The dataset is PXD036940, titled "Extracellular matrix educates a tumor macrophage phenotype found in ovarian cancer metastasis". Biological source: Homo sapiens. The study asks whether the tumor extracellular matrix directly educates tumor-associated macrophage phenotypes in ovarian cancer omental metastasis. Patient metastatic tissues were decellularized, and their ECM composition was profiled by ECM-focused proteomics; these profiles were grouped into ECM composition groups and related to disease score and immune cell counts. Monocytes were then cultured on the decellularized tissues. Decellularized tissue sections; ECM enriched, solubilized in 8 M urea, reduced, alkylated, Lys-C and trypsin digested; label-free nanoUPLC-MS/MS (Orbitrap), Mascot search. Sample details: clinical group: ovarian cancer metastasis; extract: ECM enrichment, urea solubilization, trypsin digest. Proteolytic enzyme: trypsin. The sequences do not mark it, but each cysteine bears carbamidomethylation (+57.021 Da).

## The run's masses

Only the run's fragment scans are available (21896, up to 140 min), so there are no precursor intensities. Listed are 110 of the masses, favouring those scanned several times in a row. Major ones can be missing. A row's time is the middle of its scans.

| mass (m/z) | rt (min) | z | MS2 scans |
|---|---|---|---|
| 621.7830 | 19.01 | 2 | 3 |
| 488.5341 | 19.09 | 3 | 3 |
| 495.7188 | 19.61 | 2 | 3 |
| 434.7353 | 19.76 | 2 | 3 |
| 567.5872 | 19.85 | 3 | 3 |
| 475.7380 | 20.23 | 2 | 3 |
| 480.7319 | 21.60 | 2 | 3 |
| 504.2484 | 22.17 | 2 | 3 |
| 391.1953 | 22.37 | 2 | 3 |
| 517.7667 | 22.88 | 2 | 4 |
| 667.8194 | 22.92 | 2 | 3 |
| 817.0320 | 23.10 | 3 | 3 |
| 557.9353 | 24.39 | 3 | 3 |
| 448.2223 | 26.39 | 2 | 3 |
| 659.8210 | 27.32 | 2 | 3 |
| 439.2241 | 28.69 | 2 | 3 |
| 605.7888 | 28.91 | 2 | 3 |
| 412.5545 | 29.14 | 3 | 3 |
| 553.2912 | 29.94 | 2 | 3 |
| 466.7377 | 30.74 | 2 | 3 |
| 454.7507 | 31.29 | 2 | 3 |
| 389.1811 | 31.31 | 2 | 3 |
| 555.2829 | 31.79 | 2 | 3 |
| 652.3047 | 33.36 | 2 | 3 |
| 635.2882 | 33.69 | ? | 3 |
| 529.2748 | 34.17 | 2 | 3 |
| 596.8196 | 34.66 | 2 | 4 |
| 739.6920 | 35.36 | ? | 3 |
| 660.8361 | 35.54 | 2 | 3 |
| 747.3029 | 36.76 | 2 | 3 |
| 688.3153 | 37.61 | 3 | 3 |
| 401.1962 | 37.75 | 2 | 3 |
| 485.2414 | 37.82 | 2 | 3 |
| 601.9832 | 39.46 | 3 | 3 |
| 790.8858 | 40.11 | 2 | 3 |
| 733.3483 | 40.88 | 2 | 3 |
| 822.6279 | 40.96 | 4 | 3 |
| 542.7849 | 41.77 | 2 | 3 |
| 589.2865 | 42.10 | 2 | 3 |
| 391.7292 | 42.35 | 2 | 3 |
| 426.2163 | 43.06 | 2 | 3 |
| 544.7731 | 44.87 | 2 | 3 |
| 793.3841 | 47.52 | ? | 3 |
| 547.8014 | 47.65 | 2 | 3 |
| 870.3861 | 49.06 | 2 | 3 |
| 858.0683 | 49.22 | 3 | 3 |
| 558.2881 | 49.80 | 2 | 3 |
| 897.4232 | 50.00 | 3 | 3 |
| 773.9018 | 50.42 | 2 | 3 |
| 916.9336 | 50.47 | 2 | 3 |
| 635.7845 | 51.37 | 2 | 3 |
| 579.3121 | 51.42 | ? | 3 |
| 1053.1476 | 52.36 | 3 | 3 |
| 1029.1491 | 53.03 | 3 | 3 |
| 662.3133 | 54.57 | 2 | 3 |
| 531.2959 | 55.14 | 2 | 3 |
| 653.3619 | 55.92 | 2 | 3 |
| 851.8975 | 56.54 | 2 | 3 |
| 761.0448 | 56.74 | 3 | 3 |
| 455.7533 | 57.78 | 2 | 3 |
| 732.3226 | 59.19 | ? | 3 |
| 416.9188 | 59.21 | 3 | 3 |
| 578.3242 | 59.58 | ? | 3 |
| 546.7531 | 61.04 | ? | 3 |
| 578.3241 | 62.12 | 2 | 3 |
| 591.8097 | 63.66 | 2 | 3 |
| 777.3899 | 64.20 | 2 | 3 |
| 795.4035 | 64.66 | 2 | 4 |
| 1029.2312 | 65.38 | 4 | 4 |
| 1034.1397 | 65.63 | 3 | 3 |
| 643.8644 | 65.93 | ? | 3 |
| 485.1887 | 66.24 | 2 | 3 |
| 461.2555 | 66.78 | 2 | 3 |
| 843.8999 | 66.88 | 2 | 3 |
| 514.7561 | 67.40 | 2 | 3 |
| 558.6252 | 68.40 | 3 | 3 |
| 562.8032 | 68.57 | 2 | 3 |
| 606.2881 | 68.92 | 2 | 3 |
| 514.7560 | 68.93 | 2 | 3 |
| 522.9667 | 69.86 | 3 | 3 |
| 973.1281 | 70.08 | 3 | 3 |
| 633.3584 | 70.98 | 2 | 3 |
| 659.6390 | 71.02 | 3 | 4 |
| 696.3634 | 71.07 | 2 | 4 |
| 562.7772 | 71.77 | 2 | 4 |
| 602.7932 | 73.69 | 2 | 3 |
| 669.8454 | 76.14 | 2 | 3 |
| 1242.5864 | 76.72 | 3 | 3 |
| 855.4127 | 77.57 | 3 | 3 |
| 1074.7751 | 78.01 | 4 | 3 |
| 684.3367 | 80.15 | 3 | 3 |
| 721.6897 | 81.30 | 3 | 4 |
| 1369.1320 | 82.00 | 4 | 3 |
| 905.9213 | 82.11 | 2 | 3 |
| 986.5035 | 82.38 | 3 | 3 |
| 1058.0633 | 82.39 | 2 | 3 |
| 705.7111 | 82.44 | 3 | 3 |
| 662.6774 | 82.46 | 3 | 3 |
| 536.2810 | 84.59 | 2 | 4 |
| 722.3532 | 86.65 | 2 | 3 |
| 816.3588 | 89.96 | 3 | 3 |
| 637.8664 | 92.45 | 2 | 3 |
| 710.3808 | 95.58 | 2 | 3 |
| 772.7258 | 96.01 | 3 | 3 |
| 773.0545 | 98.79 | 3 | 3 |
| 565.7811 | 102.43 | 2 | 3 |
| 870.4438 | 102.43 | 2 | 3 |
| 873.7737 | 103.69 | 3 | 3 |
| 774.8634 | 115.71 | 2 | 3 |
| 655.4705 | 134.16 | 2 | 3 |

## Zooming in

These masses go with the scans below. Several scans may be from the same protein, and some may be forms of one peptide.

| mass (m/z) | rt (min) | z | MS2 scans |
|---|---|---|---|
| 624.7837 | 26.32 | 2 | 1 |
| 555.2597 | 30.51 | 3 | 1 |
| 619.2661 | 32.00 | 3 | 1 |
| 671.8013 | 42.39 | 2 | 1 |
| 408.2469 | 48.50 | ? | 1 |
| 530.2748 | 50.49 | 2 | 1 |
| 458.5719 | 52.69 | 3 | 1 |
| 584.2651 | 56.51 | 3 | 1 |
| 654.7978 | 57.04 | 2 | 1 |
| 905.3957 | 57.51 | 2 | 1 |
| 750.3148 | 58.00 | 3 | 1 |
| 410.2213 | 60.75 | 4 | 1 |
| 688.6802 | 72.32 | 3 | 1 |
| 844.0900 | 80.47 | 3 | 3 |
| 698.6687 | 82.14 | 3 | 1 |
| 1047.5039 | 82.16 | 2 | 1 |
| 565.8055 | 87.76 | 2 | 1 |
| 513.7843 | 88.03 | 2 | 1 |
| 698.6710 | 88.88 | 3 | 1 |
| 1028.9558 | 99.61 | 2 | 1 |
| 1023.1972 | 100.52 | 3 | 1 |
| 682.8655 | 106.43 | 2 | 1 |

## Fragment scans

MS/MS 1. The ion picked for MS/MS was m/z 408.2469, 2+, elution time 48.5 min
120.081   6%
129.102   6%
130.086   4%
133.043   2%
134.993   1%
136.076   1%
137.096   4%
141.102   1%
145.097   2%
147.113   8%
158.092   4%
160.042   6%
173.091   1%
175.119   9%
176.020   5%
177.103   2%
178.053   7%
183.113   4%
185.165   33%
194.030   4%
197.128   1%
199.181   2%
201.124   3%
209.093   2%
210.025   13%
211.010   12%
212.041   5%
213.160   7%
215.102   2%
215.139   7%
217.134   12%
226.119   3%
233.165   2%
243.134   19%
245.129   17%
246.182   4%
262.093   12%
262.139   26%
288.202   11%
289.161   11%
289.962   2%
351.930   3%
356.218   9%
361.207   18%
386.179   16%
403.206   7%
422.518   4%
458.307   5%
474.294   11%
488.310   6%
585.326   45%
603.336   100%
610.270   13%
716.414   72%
What it could be:
* VIELVDK (0.99)
Matched peaks:
- y1, 147.113
- y2, 262.139
- y3, 361.207
- y4, 474.294
- y5, 603.336
- y6, 716.414
- b2, 213.160
- y1-H2O, 129.102
- y1-NH3, 130.086
- y5-H2O, 585.326
- a2, 185.165
- int VD, 215.102
- int IE-CO, 215.139
- int IE, 243.134
- int IEL, 356.218

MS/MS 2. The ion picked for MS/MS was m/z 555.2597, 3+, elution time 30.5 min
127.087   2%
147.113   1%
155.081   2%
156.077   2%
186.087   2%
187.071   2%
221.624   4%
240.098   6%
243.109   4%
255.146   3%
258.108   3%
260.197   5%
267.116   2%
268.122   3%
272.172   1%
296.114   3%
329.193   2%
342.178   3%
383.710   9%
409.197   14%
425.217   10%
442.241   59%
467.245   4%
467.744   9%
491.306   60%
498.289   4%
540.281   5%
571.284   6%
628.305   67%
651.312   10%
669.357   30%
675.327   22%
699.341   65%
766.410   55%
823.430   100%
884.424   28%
What it could be:
* GAEGPP[Oxidation]GPTGQAGEP[Oxidation]GPR (0.65)
Matched peaks:
- y2, 272.172
- y3, 329.193
- y4, 442.241
- y4^2, 221.624
- y5, 571.284
- y6, 628.305
- y7, 699.341
- y9, 884.424
- y14^2, 675.327
- b3, 258.108
- y2-NH3, 255.146
- y4-NH3, 425.217
- b3-H2O, 240.098
- int GP-CO, 127.087
- int GP, 155.081
- int GQ, 186.087
- int EG, 187.071

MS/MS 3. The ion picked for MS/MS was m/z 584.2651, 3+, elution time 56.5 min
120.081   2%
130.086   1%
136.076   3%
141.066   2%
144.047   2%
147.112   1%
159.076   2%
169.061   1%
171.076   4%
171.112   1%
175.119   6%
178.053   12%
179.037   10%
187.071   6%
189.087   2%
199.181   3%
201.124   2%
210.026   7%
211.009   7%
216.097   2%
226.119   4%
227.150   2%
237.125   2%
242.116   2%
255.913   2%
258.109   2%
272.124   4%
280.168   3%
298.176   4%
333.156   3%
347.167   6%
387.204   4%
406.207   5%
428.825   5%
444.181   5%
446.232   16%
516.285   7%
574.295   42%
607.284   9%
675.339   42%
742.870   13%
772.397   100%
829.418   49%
What it could be:
* GEQGFMGNTGPTGAVGDR (0.90)
Matched peaks:
- y1, 175.119
- y3, 347.167
- y4, 446.232
- y6, 574.295
- y7, 675.339
- y8, 772.397
- y9, 829.418
- b2, 187.071
- y9-H2O^2, 406.207
- b2-H2O, 169.061
- a2, 159.076
- int AV, 171.112
- int NT, 216.097
- int EQ, 258.109
- int VGD, 272.124
- int QGF, 333.156
- F immonium, 120.081

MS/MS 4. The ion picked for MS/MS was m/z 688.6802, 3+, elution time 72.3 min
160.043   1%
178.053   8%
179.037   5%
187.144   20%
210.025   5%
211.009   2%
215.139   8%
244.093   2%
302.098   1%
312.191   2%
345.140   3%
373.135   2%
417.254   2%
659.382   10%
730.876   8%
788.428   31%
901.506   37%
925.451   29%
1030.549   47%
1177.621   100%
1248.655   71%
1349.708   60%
What it could be:
* TLAGEN[Deamidated]QTAFEIEELNRK (0.70)
* TLAGENQ[Deamidated]TAFEIEELNRK (0.20)
Matched peaks, assuming the first:
- y3, 417.254
- y5, 659.382
- y6, 788.428
- y7, 901.506
- y8, 1030.549
- y9, 1177.621
- y10, 1248.655
- y11, 1349.708
- y16^2, 925.451
- b2, 215.139
- y12-NH3^2, 730.876
- a2, 187.144
- int N[Deamidated]Q, 244.093
- int GEN[Deamidated], 302.098
- int N[Deamidated]QT, 345.140
- int EN[Deamidated]Q, 373.135

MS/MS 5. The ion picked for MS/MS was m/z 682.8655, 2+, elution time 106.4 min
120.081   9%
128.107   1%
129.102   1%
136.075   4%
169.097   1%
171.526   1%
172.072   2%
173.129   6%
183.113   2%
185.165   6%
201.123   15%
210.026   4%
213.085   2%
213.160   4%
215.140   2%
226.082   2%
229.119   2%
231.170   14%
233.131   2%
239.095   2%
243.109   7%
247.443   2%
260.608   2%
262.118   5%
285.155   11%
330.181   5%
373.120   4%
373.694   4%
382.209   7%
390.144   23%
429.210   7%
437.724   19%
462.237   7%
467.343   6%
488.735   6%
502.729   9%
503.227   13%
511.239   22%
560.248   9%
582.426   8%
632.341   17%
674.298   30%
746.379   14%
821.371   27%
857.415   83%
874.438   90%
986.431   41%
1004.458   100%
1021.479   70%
What it could be:
* VTFNGLNQM[Oxidation]IVI (0.99)
Matched peaks:
- y2, 231.170
- b2, 201.123
- b4, 462.237
- b6, 632.341
- b7, 746.379
- b8, 874.438
- b9, 1021.479
- y2-H2O, 213.160
- b2-H2O, 183.113
- b3-H2O, 330.181
- b8-NH3, 857.415
- b9-NH3, 1004.458
- a2, 173.129
- int NG, 172.072
- int NQ, 243.109
- int FN, 262.118
- int NGL, 285.155
- int NQM[Oxidation], 390.144
- int LNQM[Oxidation], 503.227
- F immonium, 120.081

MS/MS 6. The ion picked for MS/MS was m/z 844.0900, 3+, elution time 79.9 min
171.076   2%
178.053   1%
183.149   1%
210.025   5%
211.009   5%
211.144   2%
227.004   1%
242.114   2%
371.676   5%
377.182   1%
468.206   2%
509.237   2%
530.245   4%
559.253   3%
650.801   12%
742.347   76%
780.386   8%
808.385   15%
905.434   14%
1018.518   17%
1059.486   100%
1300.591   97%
What it could be:
* IVPLP[Oxidation]GPP[Oxidation]GAEGLPGSP[Oxidation]GFP[Oxidation]GPQGDR (0.30)
Matched peaks:
- y7, 742.347
- y7^2, 371.676
- y10, 1059.486
- y10^2, 530.245
- y13, 1300.591
- y13^2, 650.801
- int P[Oxidation]G, 171.076
- int PL-CO, 183.149
- int PL, 211.144
- int P[Oxidation]GA, 242.114
- int PP[Oxidation]GAE, 468.206
- int P[Oxidation]GPP[Oxidation]GA, 509.237
- int PGSP[Oxidation]GF, 559.253

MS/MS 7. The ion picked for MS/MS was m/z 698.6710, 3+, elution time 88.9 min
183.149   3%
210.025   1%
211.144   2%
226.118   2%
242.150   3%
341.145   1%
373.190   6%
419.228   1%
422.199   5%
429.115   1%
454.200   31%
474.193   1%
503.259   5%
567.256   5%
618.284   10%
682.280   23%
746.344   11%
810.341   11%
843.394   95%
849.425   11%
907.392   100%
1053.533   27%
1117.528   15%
What it could be:
* IQMLSFAGEPLPQN[Deamidated]SSM[Oxidation]AR (0.85)
Matched peaks:
- y5, 567.256
- y6, 682.280
- y7, 810.341
- y8, 907.392
- y8^2, 454.200
- y10, 1117.528
- b2, 242.150
- b3, 373.190
- y5-CH4SO, 503.259
- y6-CH4SO, 618.284
- y7-CH4SO, 746.344
- y8-CH4SO, 843.394
- y8-CH4SO^2, 422.199
- y10-CH4SO, 1053.533
- int PL-CO, 183.149
- int PL, 211.144
- int PQ, 226.118
- int PQN[Deamidated], 341.145
- int LSFA, 419.228

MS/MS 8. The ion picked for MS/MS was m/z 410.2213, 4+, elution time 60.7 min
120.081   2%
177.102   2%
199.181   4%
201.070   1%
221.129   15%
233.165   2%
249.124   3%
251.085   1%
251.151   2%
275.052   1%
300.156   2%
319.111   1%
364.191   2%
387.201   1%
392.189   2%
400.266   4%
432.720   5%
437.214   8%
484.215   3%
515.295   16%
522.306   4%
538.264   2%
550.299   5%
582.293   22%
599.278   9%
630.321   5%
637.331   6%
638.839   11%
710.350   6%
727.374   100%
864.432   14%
What it could be:
* TFIIGELHPDDRPK (0.99)
Matched peaks:
- y3, 400.266
- y4, 515.295
- y5, 630.321
- y6, 727.374
- y6^2, 364.191
- y7, 864.432
- y7^2, 432.720
- y10^2, 582.293
- y11^2, 638.839
- b2, 249.124
- y6-NH3, 710.350
- a2, 221.129
- int LH, 251.151
- int IGE, 300.156
- int GELH, 437.214
- int PDDR, 484.215
- F immonium, 120.081

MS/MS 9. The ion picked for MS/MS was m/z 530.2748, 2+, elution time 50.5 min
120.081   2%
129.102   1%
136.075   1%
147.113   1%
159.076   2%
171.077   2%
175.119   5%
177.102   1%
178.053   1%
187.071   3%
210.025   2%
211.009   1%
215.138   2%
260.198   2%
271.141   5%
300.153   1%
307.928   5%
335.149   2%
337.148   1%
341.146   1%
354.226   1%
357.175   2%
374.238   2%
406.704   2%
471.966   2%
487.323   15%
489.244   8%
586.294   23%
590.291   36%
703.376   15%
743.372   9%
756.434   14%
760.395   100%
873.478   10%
What it could be:
* DALGLTGQER (0.99)
Matched peaks:
- y1, 175.119
- y4, 489.244
- y5, 590.291
- y6, 703.376
- y7, 760.395
- y8, 873.478
- b2, 187.071
- b3, 300.153
- b4, 357.175
- y7-NH3, 743.372
- a2, 159.076
- int LT, 215.138

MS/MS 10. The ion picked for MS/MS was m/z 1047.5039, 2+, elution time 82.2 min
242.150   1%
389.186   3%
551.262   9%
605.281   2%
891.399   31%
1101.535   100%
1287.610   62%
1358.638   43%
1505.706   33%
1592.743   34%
What it could be:
* IQM[Oxidation]LSFAGEPLPQN[Deamidated]SSMAR (0.75)
* IQM[Oxidation]LSFAGEPLPQ[Deamidated]NSSMAR (0.25)
These differ only in where the modification sits.
Matched peaks, assuming the first:
- y5, 551.262
- y8, 891.399
- y10, 1101.535
- y12, 1287.610
- y13, 1358.638
- y14, 1505.706
- y15, 1592.743
- b2, 242.150
- b3, 389.186

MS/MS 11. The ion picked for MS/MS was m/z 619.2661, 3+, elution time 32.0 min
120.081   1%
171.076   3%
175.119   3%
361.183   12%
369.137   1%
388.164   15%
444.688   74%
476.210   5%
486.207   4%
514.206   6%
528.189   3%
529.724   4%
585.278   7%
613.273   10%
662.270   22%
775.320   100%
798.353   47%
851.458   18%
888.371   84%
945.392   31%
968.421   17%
What it could be:
* GDFGHVGQP[Oxidation]GP[Oxidation]P[Oxidation]GEDGER (0.90)
Matched peaks:
- y1, 175.119
- y3, 361.183
- y4, 476.210
- y6, 662.270
- y7, 775.320
- y7^2, 388.164
- y8, 888.371
- y8^2, 444.688
- y9, 945.392
- y10^2, 529.724
- b5, 514.206
- b6, 613.273
- b8, 798.353
- b10, 968.421
- a5, 486.207
- a6, 585.278
- int P[Oxidation]G, 171.076
- F immonium, 120.081

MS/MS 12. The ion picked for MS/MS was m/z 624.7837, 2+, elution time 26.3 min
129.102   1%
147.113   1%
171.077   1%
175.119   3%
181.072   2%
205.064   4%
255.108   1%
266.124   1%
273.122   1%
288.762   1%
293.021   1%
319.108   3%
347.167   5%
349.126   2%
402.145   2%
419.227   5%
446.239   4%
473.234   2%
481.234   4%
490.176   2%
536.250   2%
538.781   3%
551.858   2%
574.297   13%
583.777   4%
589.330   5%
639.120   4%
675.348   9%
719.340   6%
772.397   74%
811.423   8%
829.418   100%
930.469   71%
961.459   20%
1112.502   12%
Compared with scan 3, the neutral mass is about 502.22 Da lighter. The peaks in common include scan 3's y1, y3, y4, y6, y7, y8 and y9.
What it could be:
* M[Oxidation]GNTGPTGAVGDR (0.99)
Matched peaks:
- y1, 175.119
- y3, 347.167
- y4, 446.239
- y6, 574.297
- y7, 675.348
- y8, 772.397
- y9, 829.418
- y10, 930.469
- b2, 205.064
- b3, 319.108
- y2-NH3, 273.122
- b3-CH4SO, 255.108
- b4-H2O, 402.145

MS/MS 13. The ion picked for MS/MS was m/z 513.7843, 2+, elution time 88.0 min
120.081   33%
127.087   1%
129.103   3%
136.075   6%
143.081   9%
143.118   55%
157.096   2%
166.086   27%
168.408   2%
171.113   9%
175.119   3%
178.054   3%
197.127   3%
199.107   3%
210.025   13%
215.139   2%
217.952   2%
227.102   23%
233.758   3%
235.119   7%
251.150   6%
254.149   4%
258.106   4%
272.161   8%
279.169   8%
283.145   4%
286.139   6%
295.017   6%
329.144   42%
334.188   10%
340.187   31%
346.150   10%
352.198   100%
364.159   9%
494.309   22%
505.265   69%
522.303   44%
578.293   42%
What it could be: no reliable match

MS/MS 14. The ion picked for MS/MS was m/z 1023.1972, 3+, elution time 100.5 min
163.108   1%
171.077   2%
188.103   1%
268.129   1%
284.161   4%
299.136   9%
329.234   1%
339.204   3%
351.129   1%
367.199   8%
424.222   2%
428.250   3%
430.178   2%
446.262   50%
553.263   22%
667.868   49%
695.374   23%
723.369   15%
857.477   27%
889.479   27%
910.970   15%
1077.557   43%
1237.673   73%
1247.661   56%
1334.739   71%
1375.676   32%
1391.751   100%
What it could be:
* GIP[Oxidation]GPVGEP[Oxidation]GLLGAP[Oxidation]GQMGPP[Oxidation]GPLGP[Oxidation]SGLP[Oxidation]GLK (0.40)
Matched peaks:
- y9, 857.477
- y13, 1237.673
- y14, 1334.739
- y14^2, 667.868
- y15, 1391.751
- y19^2, 910.970
- b3, 284.161
- b8, 723.369
- b14, 1247.661
- a8, 695.374
- int P[Oxidation]G, 171.077
- int P[Oxidation]GP, 268.129
- int P[Oxidation]GQ, 299.136
- int P[Oxidation]GPV, 367.199
- int P[Oxidation]GPVG, 424.222
- int P[Oxidation]GQM, 430.178
- int P[Oxidation]GPVGE, 553.263

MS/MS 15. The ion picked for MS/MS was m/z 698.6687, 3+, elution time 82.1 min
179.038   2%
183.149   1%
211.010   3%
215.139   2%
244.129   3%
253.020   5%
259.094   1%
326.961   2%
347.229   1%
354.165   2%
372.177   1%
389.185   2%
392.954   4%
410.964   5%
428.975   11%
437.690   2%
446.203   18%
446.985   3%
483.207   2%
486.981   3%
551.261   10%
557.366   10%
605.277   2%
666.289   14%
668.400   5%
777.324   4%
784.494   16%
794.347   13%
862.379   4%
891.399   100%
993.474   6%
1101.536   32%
What it could be:
* IQM[Oxidation]LSFAGEPLPQN[Deamidated]SSMAR (0.85)
Matched peaks:
- y5, 551.261
- y6, 666.289
- y7, 794.347
- y8, 891.399
- y8^2, 446.203
- y10, 1101.536
- b3, 389.185
- b9, 993.474
- y7-NH3, 777.324
- y8-NH3^2, 437.690

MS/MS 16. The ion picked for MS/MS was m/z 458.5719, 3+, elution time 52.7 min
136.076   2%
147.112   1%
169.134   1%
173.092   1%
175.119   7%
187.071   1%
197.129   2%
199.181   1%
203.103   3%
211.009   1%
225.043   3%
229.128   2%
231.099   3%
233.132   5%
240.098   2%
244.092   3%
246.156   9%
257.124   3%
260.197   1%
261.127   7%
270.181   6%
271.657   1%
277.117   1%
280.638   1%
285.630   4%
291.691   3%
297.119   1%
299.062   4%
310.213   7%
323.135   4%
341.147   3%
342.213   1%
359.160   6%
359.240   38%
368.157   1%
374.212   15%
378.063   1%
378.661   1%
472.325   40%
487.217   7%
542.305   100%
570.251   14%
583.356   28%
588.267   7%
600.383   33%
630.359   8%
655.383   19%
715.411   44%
What it could be:
* TEQQTADQLLAR (0.99)
Matched peaks:
- y1, 175.119
- y2, 246.156
- y3, 359.240
- y4, 472.325
- y5, 600.383
- y6, 715.411
- b2, 231.099
- b3, 359.160
- b4, 487.217
- b5, 588.267
- y2-NH3, 229.128
- y3-NH3, 342.213
- y5-NH3, 583.356
- b3-H2O, 341.147
- b5-H2O, 570.251
- a2, 203.103
- int TA, 173.092
- int AD, 187.071
- int DQ, 244.092
- int QQ, 257.124

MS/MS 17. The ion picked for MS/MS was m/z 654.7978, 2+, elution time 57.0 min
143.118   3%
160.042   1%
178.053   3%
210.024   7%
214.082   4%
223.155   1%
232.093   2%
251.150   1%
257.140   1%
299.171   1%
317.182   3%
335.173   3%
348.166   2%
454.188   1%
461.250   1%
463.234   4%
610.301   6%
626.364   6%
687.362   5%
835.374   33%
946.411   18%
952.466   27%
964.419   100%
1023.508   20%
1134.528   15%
What it could be:
* SSGIEN[Ammonia-loss]GAFQGMK (0.70)
Matched peaks:
- y3, 335.173
- y4, 463.234
- y5, 610.301
- y8, 835.374
- y9, 964.419
- y11, 1134.528
- b3, 232.093
- y9-H2O, 946.411
- b3-H2O, 214.082

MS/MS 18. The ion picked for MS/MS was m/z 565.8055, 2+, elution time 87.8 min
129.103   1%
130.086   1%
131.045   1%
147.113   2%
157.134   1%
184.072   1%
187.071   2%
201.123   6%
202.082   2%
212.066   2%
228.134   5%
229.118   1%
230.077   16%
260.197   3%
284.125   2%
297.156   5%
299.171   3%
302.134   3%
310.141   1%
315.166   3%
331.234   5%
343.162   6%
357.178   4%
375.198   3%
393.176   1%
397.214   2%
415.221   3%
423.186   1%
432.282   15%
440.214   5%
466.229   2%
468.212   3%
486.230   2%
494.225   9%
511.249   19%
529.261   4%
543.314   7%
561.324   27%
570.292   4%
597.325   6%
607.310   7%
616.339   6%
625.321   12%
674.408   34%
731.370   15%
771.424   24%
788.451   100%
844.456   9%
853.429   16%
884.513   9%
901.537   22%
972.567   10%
What it could be:
* [Carbamyl]-DALNIETAIK (0.85)
Matched peaks:
- y1, 147.113
- y2, 260.197
- y3, 331.234
- y4, 432.282
- y5, 561.324
- y6, 674.408
- y7, 788.451
- y8, 901.537
- y9, 972.567
- b2, 230.077
- b3, 343.162
- b5, 570.292
- y1-H2O, 129.103
- y1-NH3, 130.086
- y5-H2O, 543.314
- y7-NH3, 771.424
- y8-NH3, 884.513
- b2-H2O, 212.066
- a1, 131.045
- a2, 202.082
- a3, 315.166
- int LN, 228.134
- int ETA-H2O, 284.125
- int ALN, 299.171
- int ETA, 302.134
- int NIE, 357.178
- int IETA, 415.221

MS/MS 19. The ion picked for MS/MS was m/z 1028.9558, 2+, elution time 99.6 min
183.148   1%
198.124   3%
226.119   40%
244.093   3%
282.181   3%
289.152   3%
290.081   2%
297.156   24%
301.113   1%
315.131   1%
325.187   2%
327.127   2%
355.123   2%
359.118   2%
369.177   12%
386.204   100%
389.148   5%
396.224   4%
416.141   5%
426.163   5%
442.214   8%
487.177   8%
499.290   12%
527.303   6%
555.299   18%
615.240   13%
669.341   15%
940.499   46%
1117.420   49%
What it could be:
* GDQDAGACEVNPLACLPQAA (0.90)
Matched peaks:
- y3, 289.152
- y4, 386.204
- y5, 499.290
- y9, 940.499
- b3, 301.113
- b4, 416.141
- b5, 487.177
- b7, 615.240
- b11, 1117.420
- y4-NH3, 369.177
- int PQ-CO, 198.124
- int PQ, 226.119
- int DQ, 244.093
- int PLA, 282.181
- int CE, 290.081
- int PQA, 297.156
- int QDA, 315.131
- int NPL, 325.187
- int DQD, 359.118
- int CEV, 389.148
- int NPLA, 396.224
- int PLAC, 442.214
- int PLACL, 555.299

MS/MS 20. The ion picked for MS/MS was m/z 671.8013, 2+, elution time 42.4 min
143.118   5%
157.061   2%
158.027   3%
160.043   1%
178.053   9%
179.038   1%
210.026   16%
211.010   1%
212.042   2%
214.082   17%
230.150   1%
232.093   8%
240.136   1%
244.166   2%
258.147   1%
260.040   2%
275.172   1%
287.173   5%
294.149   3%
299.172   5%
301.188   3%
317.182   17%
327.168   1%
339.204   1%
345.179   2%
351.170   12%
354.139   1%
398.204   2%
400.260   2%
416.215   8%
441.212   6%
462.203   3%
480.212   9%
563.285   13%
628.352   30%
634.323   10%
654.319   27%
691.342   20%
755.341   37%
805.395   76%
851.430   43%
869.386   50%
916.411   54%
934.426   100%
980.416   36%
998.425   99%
What it could be:
* SSGIENGAFQ[Deamidated]GM[Oxidation]K (0.99)
Matched peaks:
- y2, 294.149
- y3, 351.170
- y4, 480.212
- y7, 755.341
- y8, 869.386
- y9, 998.425
- b3, 232.093
- b4, 345.179
- y2-CH4SO, 230.150
- y3-CH4SO, 287.173
- y4-CH4SO, 416.215
- y4-H2O, 462.203
- y5-CH4SO, 563.285
- y6-CH4SO, 634.323
- y7-CH4SO, 691.342
- y9-CH4SO, 934.426
- y9-H2O, 980.416
- b2-H2O, 157.061
- b3-H2O, 214.082
- b4-H2O, 327.168
- a4, 317.182
- int SGI-H2O, 240.136
- int SGI, 258.147

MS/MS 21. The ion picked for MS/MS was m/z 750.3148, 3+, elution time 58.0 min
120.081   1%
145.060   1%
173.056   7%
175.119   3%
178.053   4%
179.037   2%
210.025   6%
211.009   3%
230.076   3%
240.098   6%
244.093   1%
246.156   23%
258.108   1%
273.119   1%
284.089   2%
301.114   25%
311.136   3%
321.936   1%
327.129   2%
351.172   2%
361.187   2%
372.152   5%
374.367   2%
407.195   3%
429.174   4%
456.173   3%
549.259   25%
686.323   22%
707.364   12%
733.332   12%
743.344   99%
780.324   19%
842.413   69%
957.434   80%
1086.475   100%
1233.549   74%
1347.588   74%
What it could be:
* [Carbamyl]-EQAGGDATENFEDVGHSTDAR (0.90)
Matched peaks:
- y1, 175.119
- y2, 246.156
- y3, 361.187
- y5, 549.259
- y6, 686.323
- y7, 743.344
- y8, 842.413
- y9, 957.434
- y10, 1086.475
- y11, 1233.549
- y12, 1347.588
- b1, 173.056
- b2, 301.114
- b3, 372.152
- b4, 429.174
- b2-NH3, 284.089
- a1, 145.060
- a2, 273.119
- int GGD, 230.076
- int EN, 244.093
- F immonium, 120.081

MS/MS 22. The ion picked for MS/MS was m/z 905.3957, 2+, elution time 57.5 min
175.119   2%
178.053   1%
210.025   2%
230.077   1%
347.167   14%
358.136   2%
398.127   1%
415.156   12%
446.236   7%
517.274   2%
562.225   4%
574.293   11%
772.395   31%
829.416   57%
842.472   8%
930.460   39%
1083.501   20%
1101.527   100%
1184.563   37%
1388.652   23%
Relative to scan 3, this peptide measures about 59.00 Da heavier. Shared peaks include that scan's y1, y3, y4, y6, y8 and y9.
What it could be:
* [Carbamyl]-GEQGFM[Oxidation]GNTGPTGAVGDR (0.85)
Matched peaks:
- y1, 175.119
- y3, 347.167
- y4, 446.236
- y5, 517.274
- y6, 574.293
- y8, 772.395
- y9, 829.416
- y10, 930.460
- y12, 1101.527
- b2, 230.077
- b3, 358.136
- b4, 415.156
- b5, 562.225
- y13-CH4SO, 1184.563
- y15-CH4SO, 1388.652
- b4-NH3, 398.127

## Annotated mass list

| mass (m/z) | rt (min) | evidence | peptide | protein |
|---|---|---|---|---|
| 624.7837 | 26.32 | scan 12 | M[Oxidation]GNTGPTGAVGDR | COL4A2 |
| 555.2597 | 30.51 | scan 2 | GAEGPP[Oxidation]GPTGQAGEP[Oxidation]GPR (uncertain) | COL5A3, if the peptide is right |
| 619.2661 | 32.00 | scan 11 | GDFGHVGQP[Oxidation]GP[Oxidation]P[Oxidation]GEDGER | COL5A3 |
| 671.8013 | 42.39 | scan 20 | SSGIENGAFQ[Deamidated]GM[Oxidation]K | DCN |
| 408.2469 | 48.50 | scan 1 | VIELVDK | LETM1 |
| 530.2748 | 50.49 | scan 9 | DALGLTGQER | ACO1 |
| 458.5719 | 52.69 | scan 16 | TEQQTADQLLAR | LAMC1 |
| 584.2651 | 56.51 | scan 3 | GEQGFMGNTGPTGAVGDR | COL4A2 |
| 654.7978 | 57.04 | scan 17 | SSGIEN[Ammonia-loss]GAFQGMK (uncertain) | DCN, if the peptide is right |
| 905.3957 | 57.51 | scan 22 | [Carbamyl]-GEQGFM[Oxidation]GNTGPTGAVGDR | COL4A2 |
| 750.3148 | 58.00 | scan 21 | [Carbamyl]-EQAGGDATENFEDVGHSTDAR | CYB5A |
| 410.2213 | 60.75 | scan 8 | TFIIGELHPDDRPK | CYB5A |
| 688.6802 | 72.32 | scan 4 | TLAGEN[Deamidated]QTAFEIEELNRK (uncertain) | LAMC1 |
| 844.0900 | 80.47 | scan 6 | IVPLP[Oxidation]GPP[Oxidation]GAEGLPGSP[Oxidation]GFP[Oxidation]GPQGDR (only a guess) | COL4A1, if the peptide is right |
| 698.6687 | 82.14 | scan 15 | IQM[Oxidation]LSFAGEPLPQN[Deamidated]SSMAR | AOC3 |
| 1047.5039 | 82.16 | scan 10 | IQM[Oxidation]LSFAGEPLPQN[Deamidated]SSMAR (site uncertain) | AOC3 |
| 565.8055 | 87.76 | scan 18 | [Carbamyl]-DALNIETAIK | ANXA2 (or a close relative) |
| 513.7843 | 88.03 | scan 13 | unassigned | - |
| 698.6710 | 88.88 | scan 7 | IQMLSFAGEPLPQN[Deamidated]SSM[Oxidation]AR | AOC3 |
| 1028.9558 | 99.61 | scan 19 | GDQDAGACEVNPLACLPQAA | AOC3 |
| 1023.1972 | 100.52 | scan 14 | GIP[Oxidation]GPVGEP[Oxidation]GLLGAP[Oxidation]GQMGPP[Oxidation]GPLGP[Oxidation]SGLP[Oxidation]GLK (only a guess) | COL5A3, if the peptide is right |
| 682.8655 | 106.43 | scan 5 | VTFNGLNQM[Oxidation]IVI | DCN |

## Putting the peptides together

- Scans 3, 12 and 22: 2 peptides of Collagen alpha-2(IV) chain (COL4A2, P08572). These scans cover residues 1350-1367 of its 1712 residues.
- Scans 4 and 16: 2 peptides of Laminin subunit gamma-1 (LAMC1, P11047). These scans cover residues 1218-1235 and 1330-1341 of its 1609 residues.
- Scans 5 and 20: 2 peptides of Decorin (DCN, P07585). These scans cover residues 168-179 and 188-200 of its 359 residues. Scan 17 may belong here too.
- Scans 7, 10, 15 and 19: 2 peptides of Amine oxidase [copper-containing] 3 (AOC3, Q16853). These scans cover residues 605-623 and 727-746 of its 763 residues.
- Scans 8 and 21: 2 peptides of Cytochrome b5 (CYB5A, P00167). These scans cover residues 53-73 and 78-91 of its 134 residues.